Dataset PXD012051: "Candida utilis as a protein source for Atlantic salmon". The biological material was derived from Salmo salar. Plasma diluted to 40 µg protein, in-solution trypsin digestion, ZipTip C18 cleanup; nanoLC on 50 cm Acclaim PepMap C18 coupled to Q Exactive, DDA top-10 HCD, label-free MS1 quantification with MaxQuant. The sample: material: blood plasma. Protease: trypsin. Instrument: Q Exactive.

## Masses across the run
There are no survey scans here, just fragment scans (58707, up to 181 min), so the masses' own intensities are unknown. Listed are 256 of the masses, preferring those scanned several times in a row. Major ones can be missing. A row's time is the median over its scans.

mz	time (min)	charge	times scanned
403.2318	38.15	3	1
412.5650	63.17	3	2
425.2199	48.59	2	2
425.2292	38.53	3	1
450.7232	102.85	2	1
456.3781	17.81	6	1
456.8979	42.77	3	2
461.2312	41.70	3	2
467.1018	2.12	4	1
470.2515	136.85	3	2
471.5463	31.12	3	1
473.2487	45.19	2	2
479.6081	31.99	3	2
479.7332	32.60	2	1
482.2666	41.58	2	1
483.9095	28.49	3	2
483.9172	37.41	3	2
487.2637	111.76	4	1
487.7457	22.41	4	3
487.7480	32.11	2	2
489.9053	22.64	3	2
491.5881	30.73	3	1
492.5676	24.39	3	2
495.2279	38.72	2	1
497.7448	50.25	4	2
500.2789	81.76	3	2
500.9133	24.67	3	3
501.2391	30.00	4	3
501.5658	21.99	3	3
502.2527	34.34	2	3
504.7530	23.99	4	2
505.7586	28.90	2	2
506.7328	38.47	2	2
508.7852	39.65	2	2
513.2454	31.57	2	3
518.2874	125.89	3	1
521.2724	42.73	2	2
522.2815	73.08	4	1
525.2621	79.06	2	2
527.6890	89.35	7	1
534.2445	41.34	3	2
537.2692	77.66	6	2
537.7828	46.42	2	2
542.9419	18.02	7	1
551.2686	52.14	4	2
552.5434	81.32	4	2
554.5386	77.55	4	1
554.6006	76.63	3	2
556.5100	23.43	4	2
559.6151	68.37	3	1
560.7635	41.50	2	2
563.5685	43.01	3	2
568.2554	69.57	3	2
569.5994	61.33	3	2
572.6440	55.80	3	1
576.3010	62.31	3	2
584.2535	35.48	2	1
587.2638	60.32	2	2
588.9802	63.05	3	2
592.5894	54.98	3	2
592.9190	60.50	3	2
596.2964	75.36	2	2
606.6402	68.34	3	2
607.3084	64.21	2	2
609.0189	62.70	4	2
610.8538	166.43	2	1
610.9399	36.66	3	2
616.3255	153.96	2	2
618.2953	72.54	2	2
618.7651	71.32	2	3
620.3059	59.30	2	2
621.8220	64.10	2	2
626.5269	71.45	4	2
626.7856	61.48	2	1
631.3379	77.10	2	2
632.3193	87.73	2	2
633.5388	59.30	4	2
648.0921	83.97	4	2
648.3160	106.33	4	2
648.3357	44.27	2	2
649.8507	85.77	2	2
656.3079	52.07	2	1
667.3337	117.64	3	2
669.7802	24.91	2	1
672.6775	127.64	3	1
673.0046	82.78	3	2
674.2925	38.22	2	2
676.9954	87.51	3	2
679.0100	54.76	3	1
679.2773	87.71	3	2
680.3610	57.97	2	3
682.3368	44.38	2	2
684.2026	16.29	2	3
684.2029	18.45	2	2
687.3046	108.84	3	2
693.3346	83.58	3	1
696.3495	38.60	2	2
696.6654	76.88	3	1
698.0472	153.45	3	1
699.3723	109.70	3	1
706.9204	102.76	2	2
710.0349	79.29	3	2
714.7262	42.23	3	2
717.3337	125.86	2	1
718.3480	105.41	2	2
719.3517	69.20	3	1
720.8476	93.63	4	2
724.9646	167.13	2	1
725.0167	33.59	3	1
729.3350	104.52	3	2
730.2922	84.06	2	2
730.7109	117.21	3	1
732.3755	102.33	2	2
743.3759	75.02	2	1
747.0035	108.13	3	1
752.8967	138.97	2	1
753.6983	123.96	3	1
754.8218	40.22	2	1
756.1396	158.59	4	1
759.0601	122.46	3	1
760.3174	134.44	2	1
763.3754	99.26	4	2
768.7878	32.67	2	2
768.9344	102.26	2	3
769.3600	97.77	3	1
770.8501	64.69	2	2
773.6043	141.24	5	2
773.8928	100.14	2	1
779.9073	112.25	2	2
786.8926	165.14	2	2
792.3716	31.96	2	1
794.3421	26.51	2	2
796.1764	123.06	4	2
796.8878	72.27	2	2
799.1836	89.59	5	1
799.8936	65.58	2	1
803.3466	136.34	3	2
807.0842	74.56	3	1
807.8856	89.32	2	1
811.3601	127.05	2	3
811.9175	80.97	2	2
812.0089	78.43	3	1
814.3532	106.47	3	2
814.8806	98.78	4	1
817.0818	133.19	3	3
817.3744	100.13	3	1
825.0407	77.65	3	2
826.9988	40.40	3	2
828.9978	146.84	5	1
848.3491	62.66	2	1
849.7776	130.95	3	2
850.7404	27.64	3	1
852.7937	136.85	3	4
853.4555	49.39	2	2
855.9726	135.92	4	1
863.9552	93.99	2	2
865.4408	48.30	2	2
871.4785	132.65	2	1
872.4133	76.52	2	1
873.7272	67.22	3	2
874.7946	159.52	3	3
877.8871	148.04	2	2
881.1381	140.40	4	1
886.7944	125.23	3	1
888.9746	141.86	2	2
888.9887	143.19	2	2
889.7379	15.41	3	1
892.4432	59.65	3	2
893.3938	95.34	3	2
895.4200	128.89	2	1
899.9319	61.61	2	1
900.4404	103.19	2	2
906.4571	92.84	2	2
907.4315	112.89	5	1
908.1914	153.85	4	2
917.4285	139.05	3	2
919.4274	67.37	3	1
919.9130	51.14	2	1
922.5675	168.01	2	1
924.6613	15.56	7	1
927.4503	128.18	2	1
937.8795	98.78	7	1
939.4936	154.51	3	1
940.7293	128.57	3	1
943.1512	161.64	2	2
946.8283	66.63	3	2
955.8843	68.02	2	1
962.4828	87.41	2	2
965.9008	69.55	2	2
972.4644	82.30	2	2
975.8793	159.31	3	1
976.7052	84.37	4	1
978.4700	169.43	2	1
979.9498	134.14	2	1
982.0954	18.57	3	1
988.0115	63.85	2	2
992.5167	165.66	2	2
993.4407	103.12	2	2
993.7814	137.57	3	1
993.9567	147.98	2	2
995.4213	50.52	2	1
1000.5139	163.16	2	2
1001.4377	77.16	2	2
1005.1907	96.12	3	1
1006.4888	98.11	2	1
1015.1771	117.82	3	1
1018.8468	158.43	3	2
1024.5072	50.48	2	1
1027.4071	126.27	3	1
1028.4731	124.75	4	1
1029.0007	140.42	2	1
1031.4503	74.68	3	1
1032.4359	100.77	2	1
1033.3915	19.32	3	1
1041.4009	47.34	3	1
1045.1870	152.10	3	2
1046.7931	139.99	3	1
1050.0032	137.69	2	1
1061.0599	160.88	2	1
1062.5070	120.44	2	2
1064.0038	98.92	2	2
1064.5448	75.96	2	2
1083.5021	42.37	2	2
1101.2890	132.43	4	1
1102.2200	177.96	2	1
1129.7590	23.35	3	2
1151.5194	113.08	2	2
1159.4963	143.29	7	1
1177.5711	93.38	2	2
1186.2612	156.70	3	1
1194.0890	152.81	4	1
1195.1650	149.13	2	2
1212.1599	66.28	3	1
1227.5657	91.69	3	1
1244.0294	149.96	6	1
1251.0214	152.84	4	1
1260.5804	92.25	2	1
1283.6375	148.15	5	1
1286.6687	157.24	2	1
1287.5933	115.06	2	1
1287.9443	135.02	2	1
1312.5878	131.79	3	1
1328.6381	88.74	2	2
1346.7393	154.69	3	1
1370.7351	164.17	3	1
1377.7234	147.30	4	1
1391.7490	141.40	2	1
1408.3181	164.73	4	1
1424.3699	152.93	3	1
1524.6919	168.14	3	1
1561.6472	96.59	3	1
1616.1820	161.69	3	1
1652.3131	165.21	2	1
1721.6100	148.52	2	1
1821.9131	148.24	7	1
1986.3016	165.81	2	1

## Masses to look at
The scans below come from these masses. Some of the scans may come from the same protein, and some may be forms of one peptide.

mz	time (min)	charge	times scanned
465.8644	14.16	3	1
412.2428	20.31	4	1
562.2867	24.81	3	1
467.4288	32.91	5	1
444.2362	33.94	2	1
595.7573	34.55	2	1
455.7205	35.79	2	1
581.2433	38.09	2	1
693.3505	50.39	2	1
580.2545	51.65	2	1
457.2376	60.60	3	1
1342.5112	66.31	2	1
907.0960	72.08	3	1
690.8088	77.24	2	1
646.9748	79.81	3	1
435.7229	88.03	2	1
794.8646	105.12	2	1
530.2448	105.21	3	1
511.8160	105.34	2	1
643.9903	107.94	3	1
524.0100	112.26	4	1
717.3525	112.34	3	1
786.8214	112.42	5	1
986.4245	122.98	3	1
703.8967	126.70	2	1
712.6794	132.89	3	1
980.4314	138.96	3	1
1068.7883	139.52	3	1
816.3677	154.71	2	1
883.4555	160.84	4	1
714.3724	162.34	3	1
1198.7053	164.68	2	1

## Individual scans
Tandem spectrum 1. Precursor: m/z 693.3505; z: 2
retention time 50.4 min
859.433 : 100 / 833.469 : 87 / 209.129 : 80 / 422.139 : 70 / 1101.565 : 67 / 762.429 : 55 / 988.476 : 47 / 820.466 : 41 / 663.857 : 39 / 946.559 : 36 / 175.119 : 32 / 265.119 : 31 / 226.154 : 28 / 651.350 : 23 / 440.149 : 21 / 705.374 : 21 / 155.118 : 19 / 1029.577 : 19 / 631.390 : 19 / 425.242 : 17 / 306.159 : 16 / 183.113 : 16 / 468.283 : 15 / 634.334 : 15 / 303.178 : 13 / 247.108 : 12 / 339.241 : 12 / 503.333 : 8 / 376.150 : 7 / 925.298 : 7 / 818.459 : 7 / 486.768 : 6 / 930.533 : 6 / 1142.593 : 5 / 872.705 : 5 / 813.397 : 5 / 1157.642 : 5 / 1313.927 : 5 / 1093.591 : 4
Assignments:
mz,ion
265.119,a2
376.150,b3-CH4SO
422.139,b3-H2O
440.149,b3
503.333,y4
631.390,y5
762.429,y6
833.469,y7
946.559,y8
1093.591,y9
First choice: EYM[Oxidation]IAMQSLRK 0.99
Protein: Serotransferrin-1 (tf1, P80426) (or a close relative)

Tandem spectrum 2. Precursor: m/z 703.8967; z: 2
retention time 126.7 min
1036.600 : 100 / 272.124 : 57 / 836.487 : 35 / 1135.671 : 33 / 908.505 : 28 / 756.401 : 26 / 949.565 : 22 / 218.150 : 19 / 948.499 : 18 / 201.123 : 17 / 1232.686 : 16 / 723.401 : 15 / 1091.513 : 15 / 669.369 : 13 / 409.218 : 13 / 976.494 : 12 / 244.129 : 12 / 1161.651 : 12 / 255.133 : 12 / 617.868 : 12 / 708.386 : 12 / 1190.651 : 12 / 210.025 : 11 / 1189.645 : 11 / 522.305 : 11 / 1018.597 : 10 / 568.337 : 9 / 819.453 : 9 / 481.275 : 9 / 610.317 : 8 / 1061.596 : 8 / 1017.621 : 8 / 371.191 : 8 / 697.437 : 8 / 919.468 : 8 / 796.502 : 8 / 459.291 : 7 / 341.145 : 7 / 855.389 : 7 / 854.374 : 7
Assignments:
mz,ion
201.123,y2-NH3
218.150,y2
244.129,a3
272.124,b3
371.191,b4
459.291,y4
568.337,y10^2
610.317,y5
617.868,y11^2
723.401,y6
819.453,y7-NH3
836.487,y7
948.499,b9
949.565,y8
1018.597,y9-H2O
1036.600,y9
1061.596,b10
1135.671,y10
1161.651,a11
1189.645,b11
1190.651,b11 iso1
First choice: GDVVSILLELQAK, carrying a sodium ion in place of a proton (+21.982 Da) at an undetermined site 0.90
Protein: Serotransferrin-1 (tf1, P80426) (or a close relative)

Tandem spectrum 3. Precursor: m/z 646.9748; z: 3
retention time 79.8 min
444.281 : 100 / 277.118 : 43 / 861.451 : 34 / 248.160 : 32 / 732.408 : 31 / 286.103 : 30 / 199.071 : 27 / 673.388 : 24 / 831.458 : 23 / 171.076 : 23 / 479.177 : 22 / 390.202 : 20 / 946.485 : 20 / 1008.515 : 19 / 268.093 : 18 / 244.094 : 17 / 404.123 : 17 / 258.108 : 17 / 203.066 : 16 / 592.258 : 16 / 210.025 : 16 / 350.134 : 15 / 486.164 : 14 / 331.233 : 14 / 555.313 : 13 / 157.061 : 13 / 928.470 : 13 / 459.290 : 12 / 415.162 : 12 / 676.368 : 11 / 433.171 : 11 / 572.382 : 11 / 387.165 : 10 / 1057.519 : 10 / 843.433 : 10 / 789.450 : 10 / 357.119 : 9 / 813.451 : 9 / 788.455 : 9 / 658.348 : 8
Assignments:
mz,ion
203.066,b2
244.094,int(QD)
248.160,y2
277.118,int(FE)
350.134,b3
390.202,int(FEL)
404.123,int(C[Carbamidomethyl]QD)
444.281,y4
479.177,b4
555.313,y5-NH3
592.258,b5
673.388,y6
813.451,y8-H2O
831.458,y8
928.470,y9-H2O
946.485,y9
1057.519,y10-NH3
First choice: SDFELLC[Carbamidomethyl]QDGTTQPVTK 0.99
Protein: Serotransferrin-1 (tf1, P80426) (or a close relative)

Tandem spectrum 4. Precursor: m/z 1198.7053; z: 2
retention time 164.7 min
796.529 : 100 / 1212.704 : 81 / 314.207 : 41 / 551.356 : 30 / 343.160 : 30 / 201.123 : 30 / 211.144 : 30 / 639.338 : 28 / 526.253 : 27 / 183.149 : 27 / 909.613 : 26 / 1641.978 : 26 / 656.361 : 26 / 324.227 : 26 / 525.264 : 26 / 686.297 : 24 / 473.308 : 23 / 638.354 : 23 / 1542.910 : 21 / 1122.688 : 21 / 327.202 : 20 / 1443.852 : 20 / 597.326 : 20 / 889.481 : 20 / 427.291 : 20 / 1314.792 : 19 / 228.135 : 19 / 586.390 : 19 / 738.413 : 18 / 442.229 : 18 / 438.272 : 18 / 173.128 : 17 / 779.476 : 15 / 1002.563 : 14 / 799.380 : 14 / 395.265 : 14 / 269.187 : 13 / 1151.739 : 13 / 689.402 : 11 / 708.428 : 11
Assignments:
mz,ion
173.128,a2
183.149,int(LP-CO)
201.123,b2
211.144,int(LP)
228.135,int(NL)
314.207,b3
324.227,int(LLP)
327.202,int(NLV)
343.160,int(IDN)
438.272,int(PIIN)
442.229,int(DNLV)
473.308,y4
525.264,b5-H2O
526.253,b5-NH3
551.356,int(PIINL)
586.390,y5
638.354,b6-H2O
639.338,b6-NH3
656.361,b6
796.529,y7
909.613,y8
1151.739,y10
1314.792,y11
1443.852,y12
1542.910,y13
1641.978,y14
First choice: SLIDNLVVVEYELLPIINLVK 0.99
Protein: Complement component C6 (CO6, C0H9G0)

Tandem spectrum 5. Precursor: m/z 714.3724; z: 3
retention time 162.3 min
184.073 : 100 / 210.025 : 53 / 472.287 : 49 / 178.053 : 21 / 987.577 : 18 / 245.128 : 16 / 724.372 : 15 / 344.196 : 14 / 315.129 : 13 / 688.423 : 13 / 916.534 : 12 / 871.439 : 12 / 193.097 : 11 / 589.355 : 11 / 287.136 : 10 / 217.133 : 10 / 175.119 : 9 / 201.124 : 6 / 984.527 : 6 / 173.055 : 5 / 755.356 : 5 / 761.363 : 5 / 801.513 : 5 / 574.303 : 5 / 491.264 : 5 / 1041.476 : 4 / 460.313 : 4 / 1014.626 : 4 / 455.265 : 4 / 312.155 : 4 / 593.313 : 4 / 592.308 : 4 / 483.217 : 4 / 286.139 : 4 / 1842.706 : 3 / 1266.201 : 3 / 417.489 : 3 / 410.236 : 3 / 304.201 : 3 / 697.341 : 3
Assignments:
mz,ion
193.097,a2
460.313,y4
589.355,y5
688.423,y6
761.363,b7-H2O
801.513,y7
916.534,y8
987.577,y9
First choice: GYTSWAIGMSVADLVESILK via the M+1 peak 0.90
Protein: L-lactate dehydrogenase (LOC106573043, A0A1S3MJX7)

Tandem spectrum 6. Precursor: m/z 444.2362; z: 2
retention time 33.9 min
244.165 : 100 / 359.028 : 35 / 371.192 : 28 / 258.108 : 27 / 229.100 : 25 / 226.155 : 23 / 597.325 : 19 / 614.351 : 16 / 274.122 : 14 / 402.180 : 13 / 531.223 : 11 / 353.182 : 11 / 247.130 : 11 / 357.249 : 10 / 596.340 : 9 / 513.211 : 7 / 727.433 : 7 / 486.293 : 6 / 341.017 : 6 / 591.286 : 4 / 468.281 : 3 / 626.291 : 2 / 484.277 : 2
Assignments:
mz,ion
226.155,y2-H2O
244.165,y2
258.108,int(QE)
274.122,b2
353.182,int(LQE-H2O)
357.249,y3
371.192,int(LQE)
402.180,b3
468.281,y4-H2O
484.277,int(LQEI)
486.293,y4
513.211,b4-H2O
531.223,b4
596.340,y5-H2O
597.325,y5-NH3
614.351,y5
626.291,b5-H2O
727.433,y6
First choice: C[Carbamidomethyl]LQEIPK 0.99
Protein: Serotransferrin-1 (tf1, P80426) (or a close relative)

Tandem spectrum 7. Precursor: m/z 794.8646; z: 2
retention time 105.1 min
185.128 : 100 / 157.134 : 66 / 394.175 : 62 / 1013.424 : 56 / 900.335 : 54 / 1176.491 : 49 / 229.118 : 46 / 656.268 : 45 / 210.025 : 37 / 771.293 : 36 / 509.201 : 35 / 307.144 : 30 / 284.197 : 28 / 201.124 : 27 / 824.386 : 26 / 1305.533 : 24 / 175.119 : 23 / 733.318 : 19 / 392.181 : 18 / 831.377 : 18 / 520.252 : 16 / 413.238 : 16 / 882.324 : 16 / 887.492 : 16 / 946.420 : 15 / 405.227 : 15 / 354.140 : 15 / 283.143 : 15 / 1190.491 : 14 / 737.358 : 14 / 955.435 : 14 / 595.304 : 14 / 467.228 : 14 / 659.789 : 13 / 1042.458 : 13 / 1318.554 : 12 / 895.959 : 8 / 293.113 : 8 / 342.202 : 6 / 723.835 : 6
Assignments:
mz,ion
157.134,a2
185.128,b2
201.124,int(VE-CO)
229.118,int(VE)
284.197,b3
293.113,int(EY)
307.144,y2
342.202,int(LVE)
392.181,int(VEY)
394.175,y3
413.238,b4
509.201,y4
656.268,y5
771.293,y6
882.324,y7-H2O
900.335,y7
1013.424,y8
1176.491,y9
1305.533,y10
First choice: ALVEYLEDFDSC[Carbamidomethyl]K 0.99
Protein: Complement component C6 (CO6, C0H9G0)

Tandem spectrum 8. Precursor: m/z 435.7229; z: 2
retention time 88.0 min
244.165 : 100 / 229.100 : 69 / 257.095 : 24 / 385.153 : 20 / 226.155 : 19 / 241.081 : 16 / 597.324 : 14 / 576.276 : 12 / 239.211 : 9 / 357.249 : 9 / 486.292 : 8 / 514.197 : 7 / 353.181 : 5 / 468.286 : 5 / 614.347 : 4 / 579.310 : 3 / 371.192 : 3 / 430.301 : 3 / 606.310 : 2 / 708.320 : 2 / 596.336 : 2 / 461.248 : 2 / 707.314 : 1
Against scan 6, the neutral mass is about 17.03 Da lighter. Recurring here: scan 6's y2, y3, y4 and y5. Shifted by that mass: scan 6's b2 to 257.095, b3 to 385.153, b4 to 514.197.
Assignments:
mz,ion
226.155,y2-H2O
229.100,a2
244.165,y2
257.095,b2
353.181,int(LQE-H2O)
357.249,y3
371.192,int(LQE)
385.153,b3
468.286,y4-H2O
486.292,y4
514.197,b4
596.336,y5-H2O
597.324,y5-NH3
614.347,y5
First choice: C[Pyro-carbamidomethyl]LQEIPK 0.75
Protein: Serotransferrin-1 (tf1, P80426) (or a close relative), if the peptide is right

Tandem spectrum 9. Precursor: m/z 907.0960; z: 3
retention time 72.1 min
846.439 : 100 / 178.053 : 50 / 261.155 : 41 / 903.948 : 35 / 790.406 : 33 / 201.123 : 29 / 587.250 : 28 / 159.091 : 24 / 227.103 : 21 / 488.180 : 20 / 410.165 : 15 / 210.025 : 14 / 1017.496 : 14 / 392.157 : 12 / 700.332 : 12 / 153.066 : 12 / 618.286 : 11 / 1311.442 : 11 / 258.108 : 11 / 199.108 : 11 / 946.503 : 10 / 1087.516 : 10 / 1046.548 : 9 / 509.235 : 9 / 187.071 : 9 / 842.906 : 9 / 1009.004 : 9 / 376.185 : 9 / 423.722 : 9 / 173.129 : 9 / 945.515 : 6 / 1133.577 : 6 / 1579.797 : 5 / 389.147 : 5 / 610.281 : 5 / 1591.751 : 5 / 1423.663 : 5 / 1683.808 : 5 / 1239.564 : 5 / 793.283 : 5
Assignments: none made
First choice: unknown

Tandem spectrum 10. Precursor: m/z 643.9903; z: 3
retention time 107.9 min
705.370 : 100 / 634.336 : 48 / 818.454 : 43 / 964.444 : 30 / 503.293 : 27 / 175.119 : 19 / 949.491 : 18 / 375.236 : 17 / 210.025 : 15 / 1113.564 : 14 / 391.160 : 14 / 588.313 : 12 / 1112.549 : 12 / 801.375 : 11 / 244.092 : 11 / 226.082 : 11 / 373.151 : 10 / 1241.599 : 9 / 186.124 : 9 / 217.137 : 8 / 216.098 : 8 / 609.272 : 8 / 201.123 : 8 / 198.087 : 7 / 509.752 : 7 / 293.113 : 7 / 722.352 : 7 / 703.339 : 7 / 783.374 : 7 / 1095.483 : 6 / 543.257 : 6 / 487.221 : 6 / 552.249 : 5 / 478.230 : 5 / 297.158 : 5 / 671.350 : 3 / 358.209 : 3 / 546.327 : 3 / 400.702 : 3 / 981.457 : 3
Assignments:
mz,ion
175.119,y1
186.124,int(GK)
201.123,int(SL)
216.098,a2
226.082,b2-H2O
244.092,b2
293.113,int(EY)
358.209,y3-NH3
373.151,b3-H2O
375.236,y3
391.160,b3
400.702,b7-H2O^2
478.230,int(GKEY)
487.221,b4-NH3
503.293,y4
543.257,b5-H2O
552.249,int(KEYM)
634.336,y5
671.350,b6-H2O
705.370,y6
801.375,b7-NH3
818.454,y7
949.491,y8
964.444,b8-NH3
981.457,b8
1095.483,b9-NH3
1112.549,y9
1241.599,y10
First choice: QDFLGKEYMIAMQSLR 0.99
Protein: Serotransferrin-1 (tf1, P80426) (or a close relative)

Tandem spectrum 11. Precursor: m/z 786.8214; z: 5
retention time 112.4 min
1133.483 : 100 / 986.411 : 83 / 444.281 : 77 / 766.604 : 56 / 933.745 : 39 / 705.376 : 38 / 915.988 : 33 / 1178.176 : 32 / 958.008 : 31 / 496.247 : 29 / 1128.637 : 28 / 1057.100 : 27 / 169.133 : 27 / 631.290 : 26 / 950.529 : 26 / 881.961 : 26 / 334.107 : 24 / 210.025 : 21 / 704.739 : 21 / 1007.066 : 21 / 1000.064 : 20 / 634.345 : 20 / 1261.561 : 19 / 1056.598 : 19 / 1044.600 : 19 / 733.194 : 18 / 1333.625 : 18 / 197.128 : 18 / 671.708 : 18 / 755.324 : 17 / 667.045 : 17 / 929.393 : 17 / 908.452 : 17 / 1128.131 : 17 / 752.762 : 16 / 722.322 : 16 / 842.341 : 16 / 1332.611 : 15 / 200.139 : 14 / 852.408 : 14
Assignments:
mz,ion
169.133,a2
197.128,b2
200.139,int(AK)
496.247,y4
631.290,y12^2
667.045,b19^3
704.739,b20^3
722.322,y14-NH3^2
755.324,y7
908.452,y17^2
929.393,y9
986.411,y10
1000.064,b19^2
1056.598,b20^2
1057.100,b20^2 iso1
1133.483,y11
1261.561,y12
1332.611,y13
1333.625,y13 iso1
First choice: VPAHAVITRPETRGDVVSILLELQAKFGSSGSDSSFR via the M+3 peak 0.90
Protein: Serotransferrin-1 (tf1, P80426) (or a close relative)

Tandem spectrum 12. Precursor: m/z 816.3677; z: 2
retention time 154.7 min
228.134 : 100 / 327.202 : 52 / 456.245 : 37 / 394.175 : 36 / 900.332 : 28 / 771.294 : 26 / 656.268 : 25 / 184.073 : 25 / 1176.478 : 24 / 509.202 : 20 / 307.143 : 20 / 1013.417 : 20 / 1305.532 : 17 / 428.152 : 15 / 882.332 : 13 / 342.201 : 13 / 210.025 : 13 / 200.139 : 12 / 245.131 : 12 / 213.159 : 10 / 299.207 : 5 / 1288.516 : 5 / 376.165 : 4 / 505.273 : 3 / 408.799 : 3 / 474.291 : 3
Compared with scan 7, this peptide measures about 43.01 Da heavier. Shared peaks include that scan's y3, y4, y5, y6, y7, y8, y9 and y10. Shifted by that mass: that scan's b2 to 228.134, b3 to 327.202, b4 to 456.245.
Assignments:
mz,ion
200.139,a2
213.159,int(LV)
228.134,b2
299.207,a3
307.143,y2
327.202,b3
342.201,int(LVE)
376.165,y3-H2O
394.175,y3
456.245,b4
509.202,y4
656.268,y5
771.294,y6
882.332,y7-H2O
900.332,y7
1013.417,y8
1176.478,y9
1288.516,y10-NH3
1305.532,y10
First choice: [Carbamyl]-ALVEYLEDFDSC[Carbamidomethyl]K 0.90
Protein: Complement component C6 (CO6, C0H9G0)

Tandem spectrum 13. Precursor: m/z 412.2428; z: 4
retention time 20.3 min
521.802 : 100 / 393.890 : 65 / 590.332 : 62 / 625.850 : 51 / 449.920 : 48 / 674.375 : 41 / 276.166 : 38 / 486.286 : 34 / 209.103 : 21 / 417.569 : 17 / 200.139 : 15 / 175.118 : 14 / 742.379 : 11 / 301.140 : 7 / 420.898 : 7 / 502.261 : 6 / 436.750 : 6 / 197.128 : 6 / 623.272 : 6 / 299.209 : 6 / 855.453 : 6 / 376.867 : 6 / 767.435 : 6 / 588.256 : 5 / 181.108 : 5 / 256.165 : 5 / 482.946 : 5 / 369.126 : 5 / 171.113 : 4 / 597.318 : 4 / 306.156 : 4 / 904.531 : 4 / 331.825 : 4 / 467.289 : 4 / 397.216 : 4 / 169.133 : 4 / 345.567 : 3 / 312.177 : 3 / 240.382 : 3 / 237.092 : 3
Assignments:
mz,ion
169.133,int(VP-CO)
171.113,int(AV)
175.118,y1
181.108,int(AH-CO)
197.128,int(VP)
200.139,b2
209.103,int(AH)
276.166,y2
299.209,b3
306.156,int(PAH)
393.890,y10^3
417.569,y11^3
436.750,y7^2
449.920,y12^3
482.946,y13^3
486.286,y8^2
502.261,y4
521.802,y9^2
590.332,y10^2
625.850,y11^2
674.375,y12^2
742.379,y6-NH3
First choice: AKVPAHAVITRPETR 0.99
Protein: Serotransferrin-1 (tf1, P80426) (or a close relative)

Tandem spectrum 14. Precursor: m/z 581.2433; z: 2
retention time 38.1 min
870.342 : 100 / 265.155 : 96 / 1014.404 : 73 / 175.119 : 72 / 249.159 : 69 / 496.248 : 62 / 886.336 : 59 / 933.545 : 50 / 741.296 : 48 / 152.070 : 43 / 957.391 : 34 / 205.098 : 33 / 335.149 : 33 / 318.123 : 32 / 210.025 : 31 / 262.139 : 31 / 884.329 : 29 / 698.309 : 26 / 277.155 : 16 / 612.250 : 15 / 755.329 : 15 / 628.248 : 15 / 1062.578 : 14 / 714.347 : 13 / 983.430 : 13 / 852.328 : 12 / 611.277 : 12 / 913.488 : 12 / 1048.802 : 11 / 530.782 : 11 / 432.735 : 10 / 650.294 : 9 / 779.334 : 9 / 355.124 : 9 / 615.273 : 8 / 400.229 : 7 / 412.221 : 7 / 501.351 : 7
Assignments:
mz,ion
175.119,y1
205.098,b2
496.248,y4
611.277,y5
698.309,y6
755.329,y7
957.391,y9
1014.404,y10
First choice: FGSS[Formyl]GSDSSFR 0.85
Protein: Serotransferrin-1 (tf1, P80426) (or a close relative)

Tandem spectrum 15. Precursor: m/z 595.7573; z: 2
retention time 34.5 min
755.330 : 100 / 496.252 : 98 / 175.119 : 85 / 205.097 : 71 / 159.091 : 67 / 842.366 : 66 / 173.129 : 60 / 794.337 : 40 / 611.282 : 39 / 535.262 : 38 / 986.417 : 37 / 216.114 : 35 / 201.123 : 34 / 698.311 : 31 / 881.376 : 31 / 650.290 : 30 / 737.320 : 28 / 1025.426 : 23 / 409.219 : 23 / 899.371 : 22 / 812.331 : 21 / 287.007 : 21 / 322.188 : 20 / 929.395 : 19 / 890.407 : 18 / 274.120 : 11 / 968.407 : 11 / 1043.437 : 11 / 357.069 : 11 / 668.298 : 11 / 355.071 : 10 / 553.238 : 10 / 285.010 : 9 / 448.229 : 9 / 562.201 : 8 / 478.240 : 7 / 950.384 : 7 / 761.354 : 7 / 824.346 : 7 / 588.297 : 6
Assignments: none made
First choice: unassigned

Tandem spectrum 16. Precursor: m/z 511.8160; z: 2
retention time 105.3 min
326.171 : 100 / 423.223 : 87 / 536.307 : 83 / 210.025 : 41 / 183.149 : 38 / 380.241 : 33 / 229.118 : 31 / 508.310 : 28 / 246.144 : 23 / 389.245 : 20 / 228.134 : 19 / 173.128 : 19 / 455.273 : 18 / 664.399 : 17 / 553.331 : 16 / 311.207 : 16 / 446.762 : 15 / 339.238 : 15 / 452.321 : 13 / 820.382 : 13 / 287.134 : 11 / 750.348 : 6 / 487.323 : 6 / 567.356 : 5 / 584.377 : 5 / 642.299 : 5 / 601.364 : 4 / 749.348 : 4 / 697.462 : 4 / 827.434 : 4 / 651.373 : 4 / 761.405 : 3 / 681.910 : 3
Assignments:
mz,ion
229.118,b2
326.171,b3
389.245,y7-NH3^2
487.323,y4
508.310,a5
536.307,b5
584.377,y5
697.462,y6
First choice: VEPIPLNIK 0.98
Protein: G patch domain-containing protein 11 (CCD75, B9EQ35)

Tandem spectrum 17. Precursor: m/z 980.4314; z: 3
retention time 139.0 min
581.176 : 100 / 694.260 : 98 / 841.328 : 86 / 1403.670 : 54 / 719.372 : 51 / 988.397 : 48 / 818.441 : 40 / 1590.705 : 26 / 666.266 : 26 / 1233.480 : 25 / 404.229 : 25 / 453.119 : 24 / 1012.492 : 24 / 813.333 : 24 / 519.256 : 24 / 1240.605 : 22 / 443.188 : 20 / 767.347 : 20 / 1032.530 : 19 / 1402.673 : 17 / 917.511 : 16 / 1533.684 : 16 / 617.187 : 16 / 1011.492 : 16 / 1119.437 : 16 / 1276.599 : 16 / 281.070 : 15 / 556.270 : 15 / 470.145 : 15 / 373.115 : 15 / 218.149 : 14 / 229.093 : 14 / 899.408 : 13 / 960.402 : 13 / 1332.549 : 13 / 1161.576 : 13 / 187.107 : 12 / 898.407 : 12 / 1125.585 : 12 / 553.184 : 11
Assignments:
mz,ion
187.107,int(VS)
218.149,y2
373.115,int(PC[Carbamidomethyl]D)
404.229,y3
470.145,b4
519.256,y4
581.176,b5-NH3
617.187,int(PC[Carbamidomethyl]DED)
694.260,b6-NH3
719.372,y6
767.347,y13^2
818.441,y7
841.328,b7-NH3
917.511,y8
988.397,b8-NH3
1032.530,y9
1119.437,b9-NH3
1161.576,y10
1233.480,b10-NH3
1276.599,y11
1332.549,b11-NH3
1533.684,y13
1590.705,y14
First choice: C[Carbamidomethyl]HGDQLFFMNVGPC[Carbamidomethyl]DEDVVSLDWAK 0.99
Protein: Complement component C6 (CO6, C0H9G0)
Probably co-isolated: DVNNIYDILEC[Carbamidomethyl]SLYAR/2 at m/z 979.47, with b4 443.188, b5 556.270, y7 898.407, y8 1011.492, y11 1402.673

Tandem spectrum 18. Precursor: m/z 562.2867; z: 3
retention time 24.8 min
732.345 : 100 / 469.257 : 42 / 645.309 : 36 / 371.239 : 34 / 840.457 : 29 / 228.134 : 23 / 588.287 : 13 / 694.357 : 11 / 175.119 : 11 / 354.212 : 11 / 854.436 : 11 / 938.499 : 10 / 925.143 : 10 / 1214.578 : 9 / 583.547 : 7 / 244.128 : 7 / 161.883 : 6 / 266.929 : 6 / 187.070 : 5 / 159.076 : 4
Assignments:
mz,ion
159.076,int(TG)
175.119,y1
228.134,b2
244.128,int(DK)
354.212,y3-NH3
371.239,y3
588.287,y5
645.309,y6
732.345,y7
854.436,b9
1214.578,y13
First choice: VQDKPATGGVSGGC[Carbamidomethyl]PVR 0.99
Protein: Fibroleukin (FGL2, B5X3Z5)

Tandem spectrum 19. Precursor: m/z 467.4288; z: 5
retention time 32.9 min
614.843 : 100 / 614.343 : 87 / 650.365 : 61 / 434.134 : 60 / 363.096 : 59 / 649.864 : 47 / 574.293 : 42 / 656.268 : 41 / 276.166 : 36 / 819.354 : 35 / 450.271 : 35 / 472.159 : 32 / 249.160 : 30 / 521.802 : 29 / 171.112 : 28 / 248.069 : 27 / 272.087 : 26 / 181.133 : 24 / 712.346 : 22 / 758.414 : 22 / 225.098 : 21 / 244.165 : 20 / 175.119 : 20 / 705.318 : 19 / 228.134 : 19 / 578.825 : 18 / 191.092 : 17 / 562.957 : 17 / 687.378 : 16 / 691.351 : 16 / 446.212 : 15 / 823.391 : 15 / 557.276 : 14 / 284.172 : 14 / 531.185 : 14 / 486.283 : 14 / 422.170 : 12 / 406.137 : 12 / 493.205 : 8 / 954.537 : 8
Assignments:
mz,ion
248.069,b2
284.172,y2
363.096,b3
406.137,a4
434.134,b4
531.185,b5
712.346,y5
First choice: SC[Carbamidomethyl]DAPPQVNHATIVQHYQHK via the M+3 peak 0.85
Protein: Complement factor H (LOC106599177, A0A1S3R0V0)

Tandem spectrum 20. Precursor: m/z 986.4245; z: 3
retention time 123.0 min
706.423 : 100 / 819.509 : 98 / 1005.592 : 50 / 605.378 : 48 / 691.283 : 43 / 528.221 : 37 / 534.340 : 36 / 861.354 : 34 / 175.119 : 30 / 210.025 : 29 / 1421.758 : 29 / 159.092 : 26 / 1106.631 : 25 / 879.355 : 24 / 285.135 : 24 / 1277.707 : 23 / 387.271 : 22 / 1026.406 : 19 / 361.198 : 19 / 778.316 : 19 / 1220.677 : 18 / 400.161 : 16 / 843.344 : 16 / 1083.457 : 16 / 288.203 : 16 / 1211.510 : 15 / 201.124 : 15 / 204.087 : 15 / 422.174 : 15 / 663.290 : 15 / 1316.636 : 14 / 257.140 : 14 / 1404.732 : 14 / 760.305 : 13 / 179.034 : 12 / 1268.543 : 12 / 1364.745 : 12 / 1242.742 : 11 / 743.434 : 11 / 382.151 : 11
Assignments: none made
First choice: unassigned

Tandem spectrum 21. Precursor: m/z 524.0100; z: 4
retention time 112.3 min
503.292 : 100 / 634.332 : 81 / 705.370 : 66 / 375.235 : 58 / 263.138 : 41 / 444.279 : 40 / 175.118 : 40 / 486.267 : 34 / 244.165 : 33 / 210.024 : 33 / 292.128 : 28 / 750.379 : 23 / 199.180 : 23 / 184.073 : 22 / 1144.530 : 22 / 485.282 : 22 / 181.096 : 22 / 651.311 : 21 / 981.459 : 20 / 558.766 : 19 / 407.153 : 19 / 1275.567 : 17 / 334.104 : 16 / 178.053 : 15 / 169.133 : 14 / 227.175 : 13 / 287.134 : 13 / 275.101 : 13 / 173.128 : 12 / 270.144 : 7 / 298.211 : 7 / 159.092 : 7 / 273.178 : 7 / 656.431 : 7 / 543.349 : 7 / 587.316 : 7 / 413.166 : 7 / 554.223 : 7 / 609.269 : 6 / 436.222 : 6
Compared with scan 10, the neutral mass is about 163.06 Da heavier. The peaks in common include that scan's y1, y3, y4, y5 and y6. Shifted by that mass: that scan's b2 to 407.153 (b3 here), b3 to 554.223 (b4 here), b8 to 1144.530 (b9 here).
Assignments:
mz,ion
175.118,y1
275.101,b2-NH3
292.128,b2
375.235,y3
407.153,b3
485.282,y4-H2O
486.267,y4-NH3
503.292,y4
554.223,b4
634.332,y5
705.370,y6
981.459,b8
1144.530,b9
1275.567,b10
First choice: YQDFLGKEYMIAMQSLR 0.99
Protein: Serotransferrin-1 (tf1, P80426) (or a close relative)

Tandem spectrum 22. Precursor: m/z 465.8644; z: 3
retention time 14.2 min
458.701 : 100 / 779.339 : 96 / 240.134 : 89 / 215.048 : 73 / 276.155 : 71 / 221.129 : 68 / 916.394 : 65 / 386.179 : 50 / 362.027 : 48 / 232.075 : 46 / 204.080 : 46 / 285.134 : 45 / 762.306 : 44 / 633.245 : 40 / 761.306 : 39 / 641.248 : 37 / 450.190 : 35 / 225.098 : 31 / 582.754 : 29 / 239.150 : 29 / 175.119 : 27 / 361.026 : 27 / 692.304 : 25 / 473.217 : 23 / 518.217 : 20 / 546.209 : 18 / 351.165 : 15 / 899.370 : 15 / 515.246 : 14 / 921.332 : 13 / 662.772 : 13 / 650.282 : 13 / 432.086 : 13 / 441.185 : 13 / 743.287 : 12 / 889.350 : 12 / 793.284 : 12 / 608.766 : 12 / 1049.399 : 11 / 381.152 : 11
Assignments:
mz,ion
204.080,a2
225.098,int(HS)
232.075,b2
276.155,y2
285.134,int(FH)
386.179,int(TFH)
450.190,y7-NH3^2
458.701,y7^2
473.217,int(TFHS)
515.246,y4-NH3
546.209,int(C[Carbamidomethyl]TFH)
582.754,y9^2
662.772,y10^2
692.304,y5
762.306,y6-NH3
779.339,y6
899.370,y7-NH3
916.394,y7
First choice: AC[Carbamidomethyl]TFHSC[Carbamidomethyl]QQKE 0.99
Protein: Serotransferrin-1 (tf1, P80426) (or a close relative)

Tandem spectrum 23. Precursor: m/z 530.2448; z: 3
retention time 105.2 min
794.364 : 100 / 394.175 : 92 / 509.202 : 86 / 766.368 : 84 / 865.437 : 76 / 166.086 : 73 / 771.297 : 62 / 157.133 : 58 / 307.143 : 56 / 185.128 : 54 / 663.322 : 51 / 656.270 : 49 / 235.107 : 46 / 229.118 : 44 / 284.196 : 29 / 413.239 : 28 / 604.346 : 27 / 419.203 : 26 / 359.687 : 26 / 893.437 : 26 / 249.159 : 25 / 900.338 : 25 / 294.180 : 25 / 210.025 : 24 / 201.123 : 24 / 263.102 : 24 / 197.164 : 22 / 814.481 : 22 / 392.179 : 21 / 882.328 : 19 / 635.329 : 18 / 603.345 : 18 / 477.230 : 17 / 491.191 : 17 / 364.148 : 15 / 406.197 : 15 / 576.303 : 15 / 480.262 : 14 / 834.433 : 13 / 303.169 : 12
The same neutral mass as scan 7, at another charge and at about the same time. The peaks in common include scan 7's b3, b4, y2, y3, y4, y5, y6 and y7.
Assignments:
mz,ion
157.133,a2
185.128,b2
284.196,b3
307.143,y2
392.179,int(VEY)
394.175,y3
406.197,int(EYL)
413.239,b4
491.191,y4-H2O
509.202,y4
576.303,b5
656.270,y5
771.297,y6
882.328,y7-H2O
900.338,y7
First choice: ALVEYLEDFDSC[Carbamidomethyl]K 0.99
Protein: Complement component C6 (CO6, C0H9G0)

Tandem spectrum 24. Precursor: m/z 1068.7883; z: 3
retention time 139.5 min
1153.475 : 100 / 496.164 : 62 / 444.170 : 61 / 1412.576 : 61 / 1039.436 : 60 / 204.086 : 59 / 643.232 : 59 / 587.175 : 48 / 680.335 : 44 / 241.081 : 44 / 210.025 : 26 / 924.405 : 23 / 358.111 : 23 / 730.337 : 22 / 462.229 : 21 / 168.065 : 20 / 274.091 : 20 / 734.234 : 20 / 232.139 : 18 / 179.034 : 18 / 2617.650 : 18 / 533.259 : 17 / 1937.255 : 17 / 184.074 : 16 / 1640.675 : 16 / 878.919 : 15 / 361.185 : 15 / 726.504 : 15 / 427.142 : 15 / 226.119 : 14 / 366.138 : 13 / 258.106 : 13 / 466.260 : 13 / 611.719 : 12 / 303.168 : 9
Assignments:
mz,ion
232.139,y2
241.081,b2
258.106,int(QE)
361.185,y3
427.142,b4
462.229,y4
533.259,y5
587.175,b5
680.335,y6
734.234,b6
924.405,y8
1039.436,y9
1153.475,y10
1412.576,y12
First choice: [Gln->pyro-Glu]-QEEGC[Carbamidomethyl]FISIFQEQNVC[Carbamidomethyl]VNDEDFATEGR 0.99
Protein: Complement component C6 (CO6, C0H9G0)

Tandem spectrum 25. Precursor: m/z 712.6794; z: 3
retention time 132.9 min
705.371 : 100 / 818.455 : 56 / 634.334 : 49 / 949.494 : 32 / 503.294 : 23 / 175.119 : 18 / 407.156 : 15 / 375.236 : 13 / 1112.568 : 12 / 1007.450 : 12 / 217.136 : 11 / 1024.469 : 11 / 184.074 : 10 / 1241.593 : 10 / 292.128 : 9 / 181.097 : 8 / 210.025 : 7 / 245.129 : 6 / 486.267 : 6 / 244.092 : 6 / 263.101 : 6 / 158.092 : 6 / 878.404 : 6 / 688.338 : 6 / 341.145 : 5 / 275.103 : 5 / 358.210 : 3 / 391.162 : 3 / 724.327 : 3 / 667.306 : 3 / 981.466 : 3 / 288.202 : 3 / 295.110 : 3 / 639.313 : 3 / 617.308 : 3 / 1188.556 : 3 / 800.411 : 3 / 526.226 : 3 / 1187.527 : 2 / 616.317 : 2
Compared with scan 21, this peptide measures about 43.01 Da heavier. The peaks in common include that scan's b2, b3, y1, y3, y4, y5 and y6. Shifted by that mass: that scan's b8 to 1024.469, b9 to 1187.527.
Assignments:
mz,ion
158.092,y1-NH3
175.119,y1
244.092,int(QD)
263.101,int(DF)
275.103,b2-NH3
288.202,y2
292.128,b2
295.110,int(YM)
358.210,y3-NH3
375.236,y3
391.162,int(QDF)
407.156,b3
486.267,y4-NH3
503.294,y4
616.317,y5-H2O
617.308,y5-NH3
634.334,y5
639.313,a5
667.306,b5
688.338,y6-NH3
705.371,y6
724.327,b6
818.455,y7
878.404,b7-NH3
949.494,y8
981.466,b16^2
1007.450,b8-NH3
1024.469,b8
1112.568,y9
1187.527,b9
1241.593,y10
First choice: YQDFLGK[Carbamyl]EYMIAMQSLR 0.90
Protein: Serotransferrin-1 (tf1, P80426) (or a close relative)

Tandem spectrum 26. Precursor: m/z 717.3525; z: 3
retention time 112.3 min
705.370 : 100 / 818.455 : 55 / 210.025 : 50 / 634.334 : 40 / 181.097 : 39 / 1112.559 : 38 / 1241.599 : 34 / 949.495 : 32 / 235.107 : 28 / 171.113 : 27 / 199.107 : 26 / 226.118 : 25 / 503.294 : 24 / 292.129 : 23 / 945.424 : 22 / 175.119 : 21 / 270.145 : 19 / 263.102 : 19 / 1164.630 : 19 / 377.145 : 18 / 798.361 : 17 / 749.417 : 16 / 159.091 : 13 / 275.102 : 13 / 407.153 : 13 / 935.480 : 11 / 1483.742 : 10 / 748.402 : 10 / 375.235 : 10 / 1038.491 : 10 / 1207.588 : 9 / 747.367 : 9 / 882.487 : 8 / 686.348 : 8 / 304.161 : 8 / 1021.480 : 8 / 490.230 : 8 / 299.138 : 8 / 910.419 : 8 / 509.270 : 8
Compared with scan 21, the neutral mass is about 57.02 Da heavier. Shared peaks include that scan's b2, b3, y1, y3, y4, y5 and y6. Shifted by that mass: scan 21's b8 to 1038.491.
Assignments:
mz,ion
171.113,int(LG)
175.119,y1
235.107,int(DF-CO)
263.102,int(DF)
275.102,b2-NH3
292.129,b2
375.235,y3
407.153,b3
503.294,y4
634.334,y5
705.370,y6
818.455,y7
949.495,y8
1038.491,b8
1112.559,y9
1241.599,y10
1483.742,y12
First choice: YQDFLGK[Carbamidomethyl]EYMIAMQSLR 0.70
Protein: Serotransferrin-1 (tf1, P80426) (or a close relative), if the peptide is right

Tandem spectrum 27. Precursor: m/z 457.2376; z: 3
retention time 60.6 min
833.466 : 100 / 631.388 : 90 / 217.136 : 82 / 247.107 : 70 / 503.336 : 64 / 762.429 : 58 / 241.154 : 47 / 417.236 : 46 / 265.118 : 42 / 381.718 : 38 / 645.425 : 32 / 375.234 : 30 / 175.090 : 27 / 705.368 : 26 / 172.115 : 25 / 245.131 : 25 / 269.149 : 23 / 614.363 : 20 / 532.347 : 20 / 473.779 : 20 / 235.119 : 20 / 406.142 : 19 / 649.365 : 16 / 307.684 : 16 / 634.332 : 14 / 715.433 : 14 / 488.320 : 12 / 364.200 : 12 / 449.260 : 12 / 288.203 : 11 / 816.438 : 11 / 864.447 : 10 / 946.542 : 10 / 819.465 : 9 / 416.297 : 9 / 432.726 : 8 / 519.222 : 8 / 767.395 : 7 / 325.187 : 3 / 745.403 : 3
Against scan 1, this peptide measures about 16.00 Da lighter. The peaks in common include scan 1's y5, y6, y7 and y8.
Assignments:
mz,ion
217.136,int(MI-CO)
245.131,int(MI)
265.118,a2
307.684,y5-NH3^2
381.718,y6^2
406.142,b3-H2O
416.297,y3
417.236,y7^2
473.779,y8^2
519.222,b4-H2O
614.363,y5-NH3
631.388,y5
745.403,y6-NH3
762.429,y6
816.438,y7-NH3
833.466,y7
946.542,y8
First choice: EYMIAMQSLRK 0.99
Protein: Serotransferrin-1 (tf1, P80426) (or a close relative)

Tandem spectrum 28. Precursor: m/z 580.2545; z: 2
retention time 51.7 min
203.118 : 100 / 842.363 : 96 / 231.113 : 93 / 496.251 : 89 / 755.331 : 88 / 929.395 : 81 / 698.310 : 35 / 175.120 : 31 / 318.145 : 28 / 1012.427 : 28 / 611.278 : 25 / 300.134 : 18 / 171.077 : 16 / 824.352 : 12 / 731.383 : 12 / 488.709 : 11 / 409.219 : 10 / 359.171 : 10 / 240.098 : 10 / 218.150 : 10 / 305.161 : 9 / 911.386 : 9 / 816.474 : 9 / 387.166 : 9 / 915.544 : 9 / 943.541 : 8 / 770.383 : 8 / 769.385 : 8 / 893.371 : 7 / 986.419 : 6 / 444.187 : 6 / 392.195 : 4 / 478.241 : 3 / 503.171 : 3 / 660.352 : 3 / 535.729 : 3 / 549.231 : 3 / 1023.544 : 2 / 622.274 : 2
Relative to scan 14, the neutral mass is about 1.98 Da lighter. The peaks in common include that scan's y1, y4, y5, y6 and y7.
Assignments:
mz,ion
175.120,y1
203.118,a2
231.113,b2
300.134,b3-H2O
305.161,y2-NH3
318.145,b3
387.166,b4-H2O
392.195,y3-NH3
409.219,y3
444.187,b5-H2O
478.241,y4-H2O
496.251,y4
549.231,b6
611.278,y5
698.310,y6
755.331,y7
824.352,y8-H2O
842.363,y8
911.386,y9-H2O
929.395,y9
986.419,y10
First choice: [Delta:H(2)C(2)]-FGSSGSDSSFR 0.85
Protein: Serotransferrin-1 (tf1, P80426) (or a close relative)

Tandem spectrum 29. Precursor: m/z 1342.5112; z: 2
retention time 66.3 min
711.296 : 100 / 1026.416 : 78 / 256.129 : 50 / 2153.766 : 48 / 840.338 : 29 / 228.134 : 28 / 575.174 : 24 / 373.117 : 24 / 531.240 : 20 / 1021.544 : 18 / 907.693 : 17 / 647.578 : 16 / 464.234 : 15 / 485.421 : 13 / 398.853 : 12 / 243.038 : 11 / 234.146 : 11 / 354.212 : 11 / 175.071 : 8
Assignments:
mz,ion
175.071,b2
228.134,int(VQ)
234.146,y2
256.129,b3-H2O
373.117,int(PC[Carbamidomethyl]D)
464.234,y4
531.240,b5
575.174,int(PC[Carbamidomethyl]DSD)
711.296,y6
840.338,y7
1026.416,y8
2153.766,y17
First choice: SSVQEPC[Carbamidomethyl]DSDTC[Carbamidomethyl]YEWESC[Carbamidomethyl]TESK 0.90
Protein: Complement component C6 (CO6, C0H9G0)

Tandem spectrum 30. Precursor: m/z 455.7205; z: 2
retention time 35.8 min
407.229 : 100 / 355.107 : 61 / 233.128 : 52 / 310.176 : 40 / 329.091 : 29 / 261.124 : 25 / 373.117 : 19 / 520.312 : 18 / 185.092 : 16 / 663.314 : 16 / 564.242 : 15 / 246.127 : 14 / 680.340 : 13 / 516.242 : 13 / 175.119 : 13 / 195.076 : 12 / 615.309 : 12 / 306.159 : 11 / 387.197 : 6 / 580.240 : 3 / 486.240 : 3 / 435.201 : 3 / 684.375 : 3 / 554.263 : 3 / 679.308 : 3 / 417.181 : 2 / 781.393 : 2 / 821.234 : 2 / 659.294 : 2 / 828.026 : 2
Assignments:
mz,ion
233.128,int(PY-CO)
261.124,int(PY)
310.176,y2
373.117,b3-H2O
407.229,y3
520.312,y4
663.314,y5-NH3
680.340,y5
781.393,y6
First choice: ETC[Carbamidomethyl]LPYK 0.99
Protein: Complement component C6 (CO6, C0H9G0)

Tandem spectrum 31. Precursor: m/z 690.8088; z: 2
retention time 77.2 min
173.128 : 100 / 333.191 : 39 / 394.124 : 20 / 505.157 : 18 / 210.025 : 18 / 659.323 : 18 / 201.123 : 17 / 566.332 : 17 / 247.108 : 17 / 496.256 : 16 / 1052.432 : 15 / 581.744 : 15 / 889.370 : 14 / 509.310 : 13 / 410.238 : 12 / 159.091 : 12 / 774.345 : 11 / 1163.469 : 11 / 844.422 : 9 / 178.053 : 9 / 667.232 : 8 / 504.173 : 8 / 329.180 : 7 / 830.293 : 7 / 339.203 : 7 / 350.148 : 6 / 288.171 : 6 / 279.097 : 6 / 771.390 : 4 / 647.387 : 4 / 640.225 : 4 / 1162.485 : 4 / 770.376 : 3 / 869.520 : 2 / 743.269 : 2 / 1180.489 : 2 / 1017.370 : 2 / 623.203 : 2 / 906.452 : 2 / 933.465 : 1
Assignments:
mz,ion
159.091,immonium W
173.128,a2
201.123,b2
279.097,int(YD)
329.180,b3
333.191,y2
350.148,int(YW)
394.124,int(YDD)
496.256,y3
581.744,y8-H2O^2
659.323,y4
774.345,y5
889.370,y6
1052.432,y7
1162.485,y8-H2O
1163.469,y8-NH3
1180.489,y8
First choice: SIQYDDYYWK 0.99
Protein: Complement component C6 (CO6, C0H9G0)

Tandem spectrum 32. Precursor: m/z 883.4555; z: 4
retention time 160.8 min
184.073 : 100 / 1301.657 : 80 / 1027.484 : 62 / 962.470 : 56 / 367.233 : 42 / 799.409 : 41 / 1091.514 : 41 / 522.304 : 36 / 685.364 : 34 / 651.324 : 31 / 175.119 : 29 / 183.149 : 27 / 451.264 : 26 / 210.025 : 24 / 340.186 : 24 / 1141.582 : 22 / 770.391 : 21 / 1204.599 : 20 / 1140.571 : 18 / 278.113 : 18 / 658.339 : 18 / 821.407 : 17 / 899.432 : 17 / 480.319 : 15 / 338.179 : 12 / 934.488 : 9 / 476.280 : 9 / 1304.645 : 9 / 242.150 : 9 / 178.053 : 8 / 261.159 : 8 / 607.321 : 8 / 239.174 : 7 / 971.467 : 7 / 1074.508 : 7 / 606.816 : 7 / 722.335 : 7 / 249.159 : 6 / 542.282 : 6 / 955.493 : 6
Assignments:
mz,ion
175.119,y1
242.150,int(LQ)
261.159,int(FL)
278.113,int(YN)
338.179,y2
340.186,int(PLE)
451.264,y3
522.304,y4
651.324,y10^2
658.339,b6
685.364,y5
799.409,y6
821.407,b7
934.488,b8
955.493,b16-NH3^2
962.470,y7
1091.514,y8
1204.599,y9
1301.657,y10
First choice: VKDSDLYLTENFLQFLTSLPLEYNYALYR via the M+2 peak 0.80; VKDSDLYLTEN[Deamidated]FLQFLTSLPLEYNYALYR via the M+1 peak 0.05
The 1 Da shift has two readings: isotope or deamidation.
Protein: Complement component C6 (CO6, C0H9G0)

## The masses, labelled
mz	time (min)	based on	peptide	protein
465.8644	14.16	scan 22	AC[Carbamidomethyl]TFHSC[Carbamidomethyl]QQKE	tf1 (or a close relative)
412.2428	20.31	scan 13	AKVPAHAVITRPETR	tf1 (or a close relative)
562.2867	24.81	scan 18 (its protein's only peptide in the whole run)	VQDKPATGGVSGGC[Carbamidomethyl]PVR	FGL2 (rests on one peptide)
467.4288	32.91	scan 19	SC[Carbamidomethyl]DAPPQVNHATIVQHYQHK via the M+3 peak	Complement factor H (A0A1S3R0V0)
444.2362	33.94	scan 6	C[Carbamidomethyl]LQEIPK	tf1 (or a close relative)
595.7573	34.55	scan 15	no label	-
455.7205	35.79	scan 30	ETC[Carbamidomethyl]LPYK	CO6
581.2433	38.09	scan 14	FGSS[Formyl]GSDSSFR	tf1 (or a close relative)
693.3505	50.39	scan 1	EYM[Oxidation]IAMQSLRK	tf1 (or a close relative)
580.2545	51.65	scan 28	[Delta:H(2)C(2)]-FGSSGSDSSFR	tf1 (or a close relative)
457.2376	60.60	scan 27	EYMIAMQSLRK	tf1 (or a close relative)
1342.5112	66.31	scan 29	SSVQEPC[Carbamidomethyl]DSDTC[Carbamidomethyl]YEWESC[Carbamidomethyl]TESK	CO6
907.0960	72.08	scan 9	no label	-
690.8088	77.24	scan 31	SIQYDDYYWK	CO6
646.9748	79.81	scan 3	SDFELLC[Carbamidomethyl]QDGTTQPVTK	tf1 (or a close relative)
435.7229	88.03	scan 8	C[Pyro-carbamidomethyl]LQEIPK (uncertain)	tf1 (or a close relative), if the peptide is right
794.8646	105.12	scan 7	ALVEYLEDFDSC[Carbamidomethyl]K	CO6
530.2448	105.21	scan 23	ALVEYLEDFDSC[Carbamidomethyl]K	CO6
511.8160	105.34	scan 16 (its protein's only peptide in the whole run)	VEPIPLNIK	CCD75 (rests on one peptide)
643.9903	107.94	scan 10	QDFLGKEYMIAMQSLR	tf1 (or a close relative)
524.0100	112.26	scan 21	YQDFLGKEYMIAMQSLR	tf1 (or a close relative)
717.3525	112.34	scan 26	YQDFLGK[Carbamidomethyl]EYMIAMQSLR (uncertain)	tf1 (or a close relative), if the peptide is right
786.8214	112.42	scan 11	VPAHAVITRPETRGDVVSILLELQAKFGSSGSDSSFR via the M+3 peak	tf1 (or a close relative)
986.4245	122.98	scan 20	no label	-
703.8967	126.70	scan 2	GDVVSILLELQAK + a sodium ion in place of a proton (+21.982 Da) (site open)	tf1 (or a close relative)
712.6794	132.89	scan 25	YQDFLGK[Carbamyl]EYMIAMQSLR	tf1 (or a close relative)
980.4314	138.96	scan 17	C[Carbamidomethyl]HGDQLFFMNVGPC[Carbamidomethyl]DEDVVSLDWAK	CO6
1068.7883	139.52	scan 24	[Gln->pyro-Glu]-QEEGC[Carbamidomethyl]FISIFQEQNVC[Carbamidomethyl]VNDEDFATEGR	CO6
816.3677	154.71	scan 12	[Carbamyl]-ALVEYLEDFDSC[Carbamidomethyl]K	CO6
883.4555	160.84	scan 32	VKDSDLYLTENFLQFLTSLPLEYNYALYR via the M+2 peak (uncertain)	CO6
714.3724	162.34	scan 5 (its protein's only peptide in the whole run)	GYTSWAIGMSVADLVESILK via the M+1 peak	L-lactate dehydrogenase (A0A1S3MJX7) (rests on one peptide)
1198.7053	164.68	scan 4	SLIDNLVVVEYELLPIINLVK	CO6

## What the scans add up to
- Scans 1, 2, 3, 6, 10, 11, 13, 14, 21, 22, 25, 27 and 28: 10 peptides of Serotransferrin-1 (tf1, P80426). These scans cover residues 563-579, 586-624, 642-648, 652-669 and 680-690 of its 690 residues. Each could also come from a close relative. Scans 8 and 26 may belong here too.
- Scans 4, 7, 12, 17, 23, 24, 29, 30, 31 and 32: 8 peptides of Complement component C6 (CO6, C0H9G0). These scans cover residues 50-59, 331-359, 479-499, 514-526, 611-637, 796-802, 828-852 and 861-882 of its 940 residues.